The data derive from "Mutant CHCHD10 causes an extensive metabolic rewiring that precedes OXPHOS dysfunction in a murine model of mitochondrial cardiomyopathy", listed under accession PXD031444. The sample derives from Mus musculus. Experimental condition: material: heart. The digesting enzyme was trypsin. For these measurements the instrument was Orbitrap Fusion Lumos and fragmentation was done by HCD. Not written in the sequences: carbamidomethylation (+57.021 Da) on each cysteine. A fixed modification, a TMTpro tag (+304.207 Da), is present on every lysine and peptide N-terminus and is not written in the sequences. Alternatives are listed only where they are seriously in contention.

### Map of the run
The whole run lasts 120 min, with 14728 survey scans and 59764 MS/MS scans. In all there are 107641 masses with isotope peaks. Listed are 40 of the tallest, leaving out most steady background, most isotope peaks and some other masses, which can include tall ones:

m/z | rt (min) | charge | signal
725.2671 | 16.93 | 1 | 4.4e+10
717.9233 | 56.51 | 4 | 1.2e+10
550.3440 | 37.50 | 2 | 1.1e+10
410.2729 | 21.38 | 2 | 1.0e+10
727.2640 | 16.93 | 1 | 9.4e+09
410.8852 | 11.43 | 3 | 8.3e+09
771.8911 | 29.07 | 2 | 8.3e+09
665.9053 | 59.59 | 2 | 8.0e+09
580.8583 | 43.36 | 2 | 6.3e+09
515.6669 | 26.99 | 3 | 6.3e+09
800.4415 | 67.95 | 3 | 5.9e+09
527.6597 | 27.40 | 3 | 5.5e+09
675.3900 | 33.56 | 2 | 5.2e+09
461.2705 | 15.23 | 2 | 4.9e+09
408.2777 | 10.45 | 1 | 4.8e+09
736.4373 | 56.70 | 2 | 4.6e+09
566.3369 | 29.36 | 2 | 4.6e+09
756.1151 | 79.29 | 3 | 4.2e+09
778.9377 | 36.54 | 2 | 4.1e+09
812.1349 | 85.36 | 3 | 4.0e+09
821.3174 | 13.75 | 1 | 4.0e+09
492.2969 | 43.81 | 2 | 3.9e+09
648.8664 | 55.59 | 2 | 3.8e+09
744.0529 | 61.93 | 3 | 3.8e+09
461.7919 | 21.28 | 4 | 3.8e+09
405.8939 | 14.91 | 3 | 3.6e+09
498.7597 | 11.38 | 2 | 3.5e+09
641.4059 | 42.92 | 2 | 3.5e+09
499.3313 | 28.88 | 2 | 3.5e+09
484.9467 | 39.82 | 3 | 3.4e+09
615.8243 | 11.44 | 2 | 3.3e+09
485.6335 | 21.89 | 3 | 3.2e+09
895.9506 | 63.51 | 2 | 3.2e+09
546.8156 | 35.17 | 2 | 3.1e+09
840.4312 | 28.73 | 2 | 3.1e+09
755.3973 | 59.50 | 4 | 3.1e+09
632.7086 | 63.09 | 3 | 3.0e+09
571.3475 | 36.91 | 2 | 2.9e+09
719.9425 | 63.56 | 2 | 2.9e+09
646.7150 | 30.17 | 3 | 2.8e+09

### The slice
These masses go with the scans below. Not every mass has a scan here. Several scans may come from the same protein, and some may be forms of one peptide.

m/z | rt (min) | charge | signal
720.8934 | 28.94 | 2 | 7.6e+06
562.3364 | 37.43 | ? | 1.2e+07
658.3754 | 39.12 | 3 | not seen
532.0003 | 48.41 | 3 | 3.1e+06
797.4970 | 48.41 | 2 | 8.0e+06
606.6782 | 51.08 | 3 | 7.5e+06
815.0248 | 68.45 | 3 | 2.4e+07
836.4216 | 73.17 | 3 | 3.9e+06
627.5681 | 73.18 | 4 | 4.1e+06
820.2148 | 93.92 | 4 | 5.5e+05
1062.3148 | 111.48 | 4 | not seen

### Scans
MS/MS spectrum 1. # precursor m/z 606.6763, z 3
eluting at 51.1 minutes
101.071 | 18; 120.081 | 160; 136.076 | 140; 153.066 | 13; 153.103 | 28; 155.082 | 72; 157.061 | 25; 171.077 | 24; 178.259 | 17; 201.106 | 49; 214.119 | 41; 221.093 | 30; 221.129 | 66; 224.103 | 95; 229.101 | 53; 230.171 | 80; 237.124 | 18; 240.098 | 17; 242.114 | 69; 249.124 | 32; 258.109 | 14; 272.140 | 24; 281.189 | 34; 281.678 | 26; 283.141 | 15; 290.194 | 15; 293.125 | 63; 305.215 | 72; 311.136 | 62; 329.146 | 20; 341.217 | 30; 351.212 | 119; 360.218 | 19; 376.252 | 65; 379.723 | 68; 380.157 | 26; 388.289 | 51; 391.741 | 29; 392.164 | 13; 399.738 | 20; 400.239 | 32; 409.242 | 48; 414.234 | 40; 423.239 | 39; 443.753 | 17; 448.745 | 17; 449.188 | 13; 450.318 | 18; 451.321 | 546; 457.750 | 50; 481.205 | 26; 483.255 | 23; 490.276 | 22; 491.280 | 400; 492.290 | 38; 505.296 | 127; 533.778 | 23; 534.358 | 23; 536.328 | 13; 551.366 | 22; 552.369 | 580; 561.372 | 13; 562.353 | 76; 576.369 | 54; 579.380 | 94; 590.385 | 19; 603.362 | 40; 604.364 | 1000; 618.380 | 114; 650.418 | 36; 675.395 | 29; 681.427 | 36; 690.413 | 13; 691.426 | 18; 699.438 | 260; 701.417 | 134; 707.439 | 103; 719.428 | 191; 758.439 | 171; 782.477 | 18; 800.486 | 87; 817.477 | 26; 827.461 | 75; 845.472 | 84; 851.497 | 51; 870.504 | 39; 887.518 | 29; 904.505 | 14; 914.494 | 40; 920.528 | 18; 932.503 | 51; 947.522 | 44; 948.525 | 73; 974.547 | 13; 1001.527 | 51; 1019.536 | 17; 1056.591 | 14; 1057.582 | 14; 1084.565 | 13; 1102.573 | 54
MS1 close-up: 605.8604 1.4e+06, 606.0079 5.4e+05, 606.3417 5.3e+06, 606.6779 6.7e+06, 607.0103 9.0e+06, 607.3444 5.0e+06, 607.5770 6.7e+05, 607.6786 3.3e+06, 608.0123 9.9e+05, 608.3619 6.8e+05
First choice: AEITPMYGAQK isolated at M+1, probability 99%
Interpreted peaks:
* 101.071 = Imm-Q
* 136.076 = Imm-Y
* 281.678 = y(2)-NH3++
* 290.194 = y(2)++
* 305.215 = whole tag
* 376.252 = b(1)+
* 392.164 = int PMY
* 449.188 = int PMYG
* 451.321 = y(1)+
* 505.296 = b(2)+
* 561.372 = y(2)-H2O+
* 562.353 = y(2)-NH3+
* 579.380 = y(2)+
* 590.385 = a(3)+
* 618.380 = b(3)+
* 650.418 = y(3)+
* 690.413 = y(4)-NH3+
* 701.417 = b(4)-H2O+
* 707.439 = y(4)+
* 719.428 = b(4)+
* 870.504 = y(5)+
* 947.522 = b(6)+
* 948.525 = b(6)+ isotope

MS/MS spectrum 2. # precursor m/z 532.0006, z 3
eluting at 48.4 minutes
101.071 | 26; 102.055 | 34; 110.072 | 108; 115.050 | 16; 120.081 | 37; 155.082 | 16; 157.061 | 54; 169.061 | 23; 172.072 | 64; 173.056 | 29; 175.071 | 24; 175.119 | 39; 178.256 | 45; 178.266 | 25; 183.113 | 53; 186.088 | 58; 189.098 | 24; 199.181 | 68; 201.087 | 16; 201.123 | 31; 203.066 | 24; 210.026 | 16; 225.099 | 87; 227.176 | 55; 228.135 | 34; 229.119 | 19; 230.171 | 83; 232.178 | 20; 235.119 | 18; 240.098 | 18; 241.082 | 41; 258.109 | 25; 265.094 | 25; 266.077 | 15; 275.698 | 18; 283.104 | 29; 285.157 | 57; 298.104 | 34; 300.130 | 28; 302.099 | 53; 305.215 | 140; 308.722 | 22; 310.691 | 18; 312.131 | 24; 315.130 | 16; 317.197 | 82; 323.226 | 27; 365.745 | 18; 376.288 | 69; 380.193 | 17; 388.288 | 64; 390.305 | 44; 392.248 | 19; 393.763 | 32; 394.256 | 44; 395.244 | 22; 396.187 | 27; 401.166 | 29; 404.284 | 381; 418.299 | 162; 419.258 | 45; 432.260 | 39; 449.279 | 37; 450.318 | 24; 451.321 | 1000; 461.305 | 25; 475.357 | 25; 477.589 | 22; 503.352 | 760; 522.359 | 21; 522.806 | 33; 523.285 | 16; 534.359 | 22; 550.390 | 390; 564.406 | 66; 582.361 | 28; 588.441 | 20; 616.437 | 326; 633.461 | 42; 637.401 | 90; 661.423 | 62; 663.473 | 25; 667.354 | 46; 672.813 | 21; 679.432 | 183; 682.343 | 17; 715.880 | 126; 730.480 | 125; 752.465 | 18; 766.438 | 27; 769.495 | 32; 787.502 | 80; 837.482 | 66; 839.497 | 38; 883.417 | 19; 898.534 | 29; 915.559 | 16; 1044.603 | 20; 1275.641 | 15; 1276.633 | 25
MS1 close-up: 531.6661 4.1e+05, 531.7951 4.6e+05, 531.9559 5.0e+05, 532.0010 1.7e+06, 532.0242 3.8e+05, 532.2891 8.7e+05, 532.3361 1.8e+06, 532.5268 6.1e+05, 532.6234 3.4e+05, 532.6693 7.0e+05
First choice: VVINGQEVK, probability 99%
Interpreted peaks:
* 101.071 = Imm-Q
* 102.055 = Imm-E
* 172.072 = int NG
* 186.088 = int GQ
* 201.123 = int EV-CO
* 228.135 = int IN
* 229.119 = int EV
* 240.098 = int QE-H2O
* 258.109 = int QE
* 275.698 = y(2)++
* 285.157 = int ING
* 300.130 = int NGQ
* 305.215 = whole tag
* 315.130 = int GQE
* 376.288 = a(1)+
* 395.244 = y(4)-H2O++
* 404.284 = b(1)+
* 451.321 = y(1)+
* 475.357 = a(2)+
* 503.352 = b(2)+
* 550.390 = y(2)+
* 588.441 = a(3)+
* 616.437 = b(3)+
* 661.423 = y(3)-H2O+
* 679.432 = y(3)+
* 730.480 = b(4)+
* 769.495 = b(5)-H2O+
* 787.502 = b(5)+
* 898.534 = b(6)-NH3+
* 915.559 = b(6)+
* 1044.603 = b(7)+

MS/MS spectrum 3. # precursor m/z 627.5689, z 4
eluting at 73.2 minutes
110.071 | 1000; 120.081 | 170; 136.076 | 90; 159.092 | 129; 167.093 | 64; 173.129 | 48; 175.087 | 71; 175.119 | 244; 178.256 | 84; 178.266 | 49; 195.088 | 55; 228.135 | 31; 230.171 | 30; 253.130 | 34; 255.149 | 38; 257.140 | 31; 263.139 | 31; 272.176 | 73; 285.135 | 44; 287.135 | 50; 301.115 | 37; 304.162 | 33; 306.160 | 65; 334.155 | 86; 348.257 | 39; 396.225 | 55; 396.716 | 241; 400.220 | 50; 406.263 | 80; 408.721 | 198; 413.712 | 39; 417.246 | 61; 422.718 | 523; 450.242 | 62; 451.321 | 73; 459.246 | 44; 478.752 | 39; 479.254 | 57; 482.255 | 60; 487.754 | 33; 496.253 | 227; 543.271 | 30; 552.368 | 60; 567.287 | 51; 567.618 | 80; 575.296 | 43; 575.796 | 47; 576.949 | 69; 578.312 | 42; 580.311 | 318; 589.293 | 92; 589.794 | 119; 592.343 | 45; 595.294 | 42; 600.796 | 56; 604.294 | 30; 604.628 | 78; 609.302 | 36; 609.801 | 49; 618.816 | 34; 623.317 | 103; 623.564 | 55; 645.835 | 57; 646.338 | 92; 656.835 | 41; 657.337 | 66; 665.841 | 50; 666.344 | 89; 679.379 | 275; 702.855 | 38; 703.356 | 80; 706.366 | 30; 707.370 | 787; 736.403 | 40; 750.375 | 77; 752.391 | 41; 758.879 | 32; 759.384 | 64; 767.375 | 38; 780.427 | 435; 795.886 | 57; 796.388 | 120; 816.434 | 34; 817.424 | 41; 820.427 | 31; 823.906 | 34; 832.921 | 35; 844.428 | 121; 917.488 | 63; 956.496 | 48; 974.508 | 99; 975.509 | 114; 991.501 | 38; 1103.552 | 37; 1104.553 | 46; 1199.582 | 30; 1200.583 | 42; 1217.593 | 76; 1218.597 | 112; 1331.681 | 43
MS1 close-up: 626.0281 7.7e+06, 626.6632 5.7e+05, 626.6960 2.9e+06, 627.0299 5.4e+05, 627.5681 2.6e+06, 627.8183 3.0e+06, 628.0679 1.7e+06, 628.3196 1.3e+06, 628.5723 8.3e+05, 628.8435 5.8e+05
First choice: TWDHFWLNEGHTVYLER, probability 99%
Interpreted peaks:
* 110.071 = Imm-H
* 120.081 = Imm-F
* 136.076 = Imm-Y
* 159.092 = Imm-W
* 167.093 = int GH-CO
* 175.119 = y(1)+
* 195.088 = int GH
* 228.135 = int LN
* 257.140 = int HF-CO
* 263.139 = int VY
* 285.135 = int HF
* 287.135 = y(2)-NH3+
* 301.115 = int NEG
* 304.162 = y(2)+
* 306.160 = int FW-CO
* 334.155 = int FW
* 400.220 = y(3)-NH3+
* 406.263 = b(1)+
* 413.712 = b(4)-H2O++
* 417.246 = y(3)+
* 422.718 = b(4)++
* 450.242 = y(7)-H2O++
* 459.246 = y(7)++
* 478.752 = y(8)-H2O++
* 487.754 = y(8)++
* 496.253 = b(5)++
* 543.271 = y(9)-H2O++
* 580.311 = y(4)+
* 589.293 = b(6)++
* 589.794 = b(6)++ isotope
* 592.343 = b(2)+
* 609.302 = y(10)++
* 609.801 = y(10)++ isotope
* 623.317 = p-NH3++++
* 623.564 = p-NH3++++ isotope
* 645.835 = b(7)++
* 656.835 = y(11)-H2O++
* 657.337 = y(11)-H2O++ isotope
* 665.841 = y(11)++
* 679.379 = y(5)+
* 702.855 = b(8)++
* 707.370 = b(3)+
* 750.375 = y(12)-NH3++
* 758.879 = y(12)++
* 767.375 = b(9)++
* 780.427 = y(6)+
* 795.886 = b(10)++
* 816.434 = a(4)+
* 823.906 = y(13)-NH3++
* 844.428 = b(4)+
* 917.488 = y(7)+
* 956.496 = y(8)-H2O+
* 974.508 = y(8)+
* 975.509 = y(8)+ isotope
* 991.501 = b(5)+
* 1103.552 = y(9)+
* 1104.553 = y(9)+ isotope
* 1199.582 = y(10)-H2O+
* 1200.583 = y(10)-H2O+ isotope
* 1217.593 = y(10)+
* 1218.597 = y(10)+ isotope

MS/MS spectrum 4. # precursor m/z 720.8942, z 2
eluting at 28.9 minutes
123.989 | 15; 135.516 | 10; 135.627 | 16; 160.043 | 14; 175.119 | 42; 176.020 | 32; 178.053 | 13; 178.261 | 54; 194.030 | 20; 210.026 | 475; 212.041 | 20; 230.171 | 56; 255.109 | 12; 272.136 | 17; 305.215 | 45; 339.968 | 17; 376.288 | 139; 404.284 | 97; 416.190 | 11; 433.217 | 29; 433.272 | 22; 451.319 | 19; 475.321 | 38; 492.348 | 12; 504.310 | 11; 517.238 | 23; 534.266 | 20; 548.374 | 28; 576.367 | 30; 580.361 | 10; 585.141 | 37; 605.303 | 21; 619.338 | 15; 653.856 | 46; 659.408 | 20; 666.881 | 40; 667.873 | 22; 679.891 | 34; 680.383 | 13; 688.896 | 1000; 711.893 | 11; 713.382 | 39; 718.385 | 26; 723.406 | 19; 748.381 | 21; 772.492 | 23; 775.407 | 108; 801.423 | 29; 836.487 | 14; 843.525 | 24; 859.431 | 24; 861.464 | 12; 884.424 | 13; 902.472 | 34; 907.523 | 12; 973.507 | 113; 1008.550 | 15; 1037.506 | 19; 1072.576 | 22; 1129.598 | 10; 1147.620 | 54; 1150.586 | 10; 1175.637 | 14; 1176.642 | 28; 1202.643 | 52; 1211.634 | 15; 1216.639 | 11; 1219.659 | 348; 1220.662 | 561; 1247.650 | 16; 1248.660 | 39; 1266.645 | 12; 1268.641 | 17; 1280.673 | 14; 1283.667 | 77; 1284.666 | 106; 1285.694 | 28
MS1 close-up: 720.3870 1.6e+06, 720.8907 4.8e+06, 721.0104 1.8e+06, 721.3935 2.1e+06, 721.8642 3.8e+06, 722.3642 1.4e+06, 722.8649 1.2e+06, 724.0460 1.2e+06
First choice: VATM[Oxidation]LATGSNR, probability 90%
Interpreted peaks:
* 175.119 = y(1)+
* 272.136 = y(2)-NH3+
* 305.215 = whole tag
* 376.288 = a(1)+
* 404.284 = b(1)+
* 416.190 = y(4)-NH3+
* 433.217 = y(4)+
* 475.321 = b(2)+
* 517.238 = y(5)-NH3+
* 534.266 = y(5)+
* 548.374 = a(3)+
* 576.367 = b(3)+
* 605.303 = y(6)+
* 659.408 = b(4)-CH4SO+
* 688.896 = p-CH4SO++
* 711.893 = p-H2O++
* 718.385 = y(7)+
* 723.406 = b(4)+
* 772.492 = b(5)-CH4SO+
* 801.423 = y(8)-CH4SO+
* 836.487 = b(5)+
* 843.525 = b(6)-CH4SO+
* 902.472 = y(9)-CH4SO+
* 907.523 = b(6)+
* 973.507 = y(10)-CH4SO+
* 1037.506 = y(10)+
* 1248.660 = b(10)-H2O+

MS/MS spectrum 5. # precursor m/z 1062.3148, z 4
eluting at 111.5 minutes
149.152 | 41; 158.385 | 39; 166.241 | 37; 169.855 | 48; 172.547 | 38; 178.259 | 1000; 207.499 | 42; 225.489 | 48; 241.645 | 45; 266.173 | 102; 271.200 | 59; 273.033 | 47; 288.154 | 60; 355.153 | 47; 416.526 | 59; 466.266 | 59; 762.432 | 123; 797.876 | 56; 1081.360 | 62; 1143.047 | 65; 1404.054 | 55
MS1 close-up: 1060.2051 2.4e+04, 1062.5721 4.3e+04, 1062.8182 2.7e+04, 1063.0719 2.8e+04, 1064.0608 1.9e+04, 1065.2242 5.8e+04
First choice: no confident match

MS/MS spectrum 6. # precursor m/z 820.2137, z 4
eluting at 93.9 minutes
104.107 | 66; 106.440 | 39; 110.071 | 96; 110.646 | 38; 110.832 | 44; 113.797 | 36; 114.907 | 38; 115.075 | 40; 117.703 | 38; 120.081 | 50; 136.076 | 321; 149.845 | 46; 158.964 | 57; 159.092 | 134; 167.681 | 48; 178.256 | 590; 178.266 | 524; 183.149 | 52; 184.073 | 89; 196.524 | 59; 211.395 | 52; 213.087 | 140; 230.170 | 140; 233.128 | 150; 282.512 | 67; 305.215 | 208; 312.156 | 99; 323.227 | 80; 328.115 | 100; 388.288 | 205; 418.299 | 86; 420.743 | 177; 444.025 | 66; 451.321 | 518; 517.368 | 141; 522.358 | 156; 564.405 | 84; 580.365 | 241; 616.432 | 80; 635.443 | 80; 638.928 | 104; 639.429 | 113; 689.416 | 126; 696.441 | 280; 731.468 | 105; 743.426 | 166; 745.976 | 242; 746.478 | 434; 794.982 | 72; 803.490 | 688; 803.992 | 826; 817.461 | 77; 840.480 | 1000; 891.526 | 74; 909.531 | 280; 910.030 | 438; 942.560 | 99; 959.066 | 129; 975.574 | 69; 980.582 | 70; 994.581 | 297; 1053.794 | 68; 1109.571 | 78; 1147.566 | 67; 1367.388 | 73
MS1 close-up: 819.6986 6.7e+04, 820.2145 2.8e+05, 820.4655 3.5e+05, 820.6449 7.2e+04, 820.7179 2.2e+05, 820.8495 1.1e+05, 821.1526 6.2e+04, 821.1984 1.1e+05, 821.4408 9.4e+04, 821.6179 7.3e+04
First choice: LVVDLKDVDPDVAYSSIPYEK, probability 99%
Interpreted peaks:
* 136.076 = Imm-Y
* 213.087 = int DP
* 305.215 = whole tag
* 312.156 = int VDP
* 328.115 = int DPD
* 418.299 = b(1)+
* 420.743 = y(4)++
* 451.321 = y(1)+
* 517.368 = b(2)+
* 580.365 = y(2)+
* 616.432 = b(3)+
* 638.928 = b(6)++
* 639.429 = b(6)++ isotope
* 696.441 = b(7)++
* 731.468 = b(4)+
* 743.426 = y(3)+
* 745.976 = b(8)++
* 746.478 = b(8)++ isotope
* 794.982 = b(9)-NH3++
* 803.490 = b(9)++
* 803.992 = b(9)++ isotope
* 840.480 = y(4)+
* 909.531 = b(11)++
* 910.030 = b(11)++ isotope
* 959.066 = b(12)++
* 994.581 = b(13)++

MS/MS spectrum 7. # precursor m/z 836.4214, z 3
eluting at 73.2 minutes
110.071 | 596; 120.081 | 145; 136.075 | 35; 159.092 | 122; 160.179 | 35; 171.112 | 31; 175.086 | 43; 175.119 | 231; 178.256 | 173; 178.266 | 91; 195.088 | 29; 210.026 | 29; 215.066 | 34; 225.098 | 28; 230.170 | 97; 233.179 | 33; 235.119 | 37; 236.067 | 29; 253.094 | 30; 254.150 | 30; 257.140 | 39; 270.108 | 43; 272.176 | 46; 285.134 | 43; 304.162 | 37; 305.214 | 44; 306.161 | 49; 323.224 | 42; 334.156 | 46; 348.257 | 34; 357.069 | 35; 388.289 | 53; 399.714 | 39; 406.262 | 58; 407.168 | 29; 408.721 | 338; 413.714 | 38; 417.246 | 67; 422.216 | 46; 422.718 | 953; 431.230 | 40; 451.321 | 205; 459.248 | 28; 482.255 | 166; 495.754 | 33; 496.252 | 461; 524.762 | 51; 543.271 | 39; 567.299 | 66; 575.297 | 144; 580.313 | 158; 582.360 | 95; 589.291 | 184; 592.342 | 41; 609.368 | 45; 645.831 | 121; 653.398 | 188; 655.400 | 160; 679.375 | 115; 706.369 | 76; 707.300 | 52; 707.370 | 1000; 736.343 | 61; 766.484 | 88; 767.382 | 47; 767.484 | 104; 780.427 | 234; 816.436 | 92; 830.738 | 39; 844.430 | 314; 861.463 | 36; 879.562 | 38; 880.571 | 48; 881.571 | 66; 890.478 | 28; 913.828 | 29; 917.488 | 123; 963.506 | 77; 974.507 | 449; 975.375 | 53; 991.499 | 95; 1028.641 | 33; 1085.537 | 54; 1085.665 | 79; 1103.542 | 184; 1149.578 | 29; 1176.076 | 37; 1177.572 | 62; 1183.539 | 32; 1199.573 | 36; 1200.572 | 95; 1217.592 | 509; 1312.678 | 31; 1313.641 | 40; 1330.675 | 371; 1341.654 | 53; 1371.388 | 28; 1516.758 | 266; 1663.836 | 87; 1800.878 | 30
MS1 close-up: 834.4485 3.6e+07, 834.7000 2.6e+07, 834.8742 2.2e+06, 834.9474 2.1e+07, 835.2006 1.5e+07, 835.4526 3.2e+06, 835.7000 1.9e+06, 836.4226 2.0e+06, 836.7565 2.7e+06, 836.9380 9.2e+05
The same neutral mass as scan 3, in a different charge state and at about the same time. Recurring here: that scan's y(4)+, y(5)+, y(6)+, y(7)+, y(7)++, y(8)+, y(9)+ and y(10)+.
First choice: TWDHFWLNEGHTVYLER, probability 99%
Interpreted peaks:
* 110.071 = Imm-H
* 120.081 = Imm-F
* 136.075 = Imm-Y
* 159.092 = Imm-W
* 175.119 = y(1)+
* 195.088 = int GH
* 225.098 = int DH-CO
* 253.094 = int DH
* 257.140 = int HF-CO
* 285.134 = int HF
* 304.162 = y(2)+
* 305.214 = whole tag
* 306.161 = int FW-CO
* 334.156 = int FW
* 406.262 = b(1)+
* 413.714 = b(4)-H2O++
* 417.246 = y(3)+
* 422.718 = b(4)++
* 459.248 = y(7)++
* 496.252 = b(5)++
* 543.271 = y(9)-H2O++
* 580.313 = y(4)+
* 589.291 = b(6)++
* 592.342 = b(2)+
* 645.831 = b(7)++
* 679.375 = y(5)+
* 707.370 = b(3)+
* 767.382 = b(9)++
* 780.427 = y(6)+
* 816.436 = a(4)+
* 830.738 = p-NH3+++
* 844.430 = b(4)+
* 917.488 = y(7)+
* 963.506 = a(5)+
* 974.507 = y(8)+
* 991.499 = b(5)+
* 1085.537 = y(9)-H2O+
* 1103.542 = y(9)+
* 1149.578 = a(6)+
* 1177.572 = b(6)+
* 1199.573 = y(10)-H2O+
* 1200.572 = y(10)-NH3+
* 1217.592 = y(10)+
* 1312.678 = y(11)-H2O+
* 1313.641 = y(11)-NH3+
* 1330.675 = y(11)+
* 1516.758 = y(12)+
* 1663.836 = y(13)+
* 1800.878 = y(14)+

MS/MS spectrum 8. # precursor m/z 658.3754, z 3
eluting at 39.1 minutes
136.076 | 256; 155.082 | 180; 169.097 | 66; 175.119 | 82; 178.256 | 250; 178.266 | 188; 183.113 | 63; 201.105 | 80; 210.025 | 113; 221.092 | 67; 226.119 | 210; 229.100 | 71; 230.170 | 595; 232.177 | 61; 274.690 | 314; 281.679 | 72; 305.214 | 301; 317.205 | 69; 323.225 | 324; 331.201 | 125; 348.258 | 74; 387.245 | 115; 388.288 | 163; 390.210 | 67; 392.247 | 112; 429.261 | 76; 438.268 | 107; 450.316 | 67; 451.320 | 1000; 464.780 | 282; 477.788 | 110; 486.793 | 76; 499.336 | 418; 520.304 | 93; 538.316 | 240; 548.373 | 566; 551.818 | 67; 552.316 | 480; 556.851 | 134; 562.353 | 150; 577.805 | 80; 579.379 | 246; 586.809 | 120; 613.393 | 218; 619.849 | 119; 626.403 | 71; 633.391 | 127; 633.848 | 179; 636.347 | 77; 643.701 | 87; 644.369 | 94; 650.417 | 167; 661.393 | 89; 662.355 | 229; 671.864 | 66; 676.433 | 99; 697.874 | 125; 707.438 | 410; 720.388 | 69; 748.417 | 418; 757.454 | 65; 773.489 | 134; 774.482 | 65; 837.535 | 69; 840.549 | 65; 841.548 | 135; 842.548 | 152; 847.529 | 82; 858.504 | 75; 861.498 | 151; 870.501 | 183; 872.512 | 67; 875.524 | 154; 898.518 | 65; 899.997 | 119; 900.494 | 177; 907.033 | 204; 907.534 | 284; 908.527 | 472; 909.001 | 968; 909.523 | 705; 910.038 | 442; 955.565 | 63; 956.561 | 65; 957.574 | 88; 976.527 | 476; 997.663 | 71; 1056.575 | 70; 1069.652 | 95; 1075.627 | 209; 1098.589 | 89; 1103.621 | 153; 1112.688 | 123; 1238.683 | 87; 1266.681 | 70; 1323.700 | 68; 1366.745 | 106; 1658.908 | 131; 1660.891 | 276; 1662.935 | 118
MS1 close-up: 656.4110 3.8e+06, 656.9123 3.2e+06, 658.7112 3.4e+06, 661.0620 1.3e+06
First choice: RAEITPMYGAQK, probability 99%
Interpreted peaks:
* 136.076 = Imm-Y
* 281.679 = y(2)-NH3++
* 305.214 = whole tag
* 331.201 = b(3)++
* 429.261 = b(5)-H2O++
* 438.268 = b(5)++
* 451.320 = y(1)+
* 477.788 = b(6)-H2O++
* 486.793 = b(6)++
* 552.316 = b(7)++
* 562.353 = y(2)-NH3+
* 579.379 = y(2)+
* 633.391 = a(3)+
* 633.848 = b(8)++
* 644.369 = b(3)-NH3+
* 650.417 = y(3)+
* 661.393 = b(3)+
* 662.355 = b(9)++
* 697.874 = b(10)++
* 707.438 = y(4)+
* 757.454 = b(4)-NH3+
* 774.482 = b(4)+
* 847.529 = a(5)+
* 858.504 = b(5)-NH3+
* 870.501 = y(5)+
* 875.524 = b(5)+
* 955.565 = b(6)-NH3+
* 956.561 = b(6)-NH3+ isotope
* 1075.627 = a(7)+
* 1098.589 = y(7)+
* 1103.621 = b(7)+
* 1238.683 = a(8)+
* 1266.681 = b(8)+
* 1323.700 = b(9)+

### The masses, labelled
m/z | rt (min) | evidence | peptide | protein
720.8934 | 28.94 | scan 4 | VATM[Oxidation]LATGSNR | Ghitm
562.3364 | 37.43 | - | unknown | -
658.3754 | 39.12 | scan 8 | RAEITPMYGAQK | Ghitm
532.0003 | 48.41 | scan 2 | VVINGQEVK | Lta4h
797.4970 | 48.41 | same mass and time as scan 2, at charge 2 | VVINGQEVK | Lta4h
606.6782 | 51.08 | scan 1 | AEITPMYGAQK isolated at M+1 | Ghitm
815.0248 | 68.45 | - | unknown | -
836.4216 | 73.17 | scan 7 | TWDHFWLNEGHTVYLER | Lta4h
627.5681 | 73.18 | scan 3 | TWDHFWLNEGHTVYLER | Lta4h
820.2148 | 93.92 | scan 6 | LVVDLKDVDPDVAYSSIPYEK | Lta4h
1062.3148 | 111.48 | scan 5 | unknown | -

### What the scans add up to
- Scans 1, 4 and 8: 3 peptides of Growth hormone-inducible transmembrane protein (Ghitm, Q91VC9). These scans cover residues 302-313 and 334-344 of its 346 residues.
- Scans 2, 3, 6 and 7: 3 peptides of Leukotriene A-4 hydrolase (Lta4h, P24527). These scans cover residues 65-73, 311-327 and 366-386 of its 611 residues.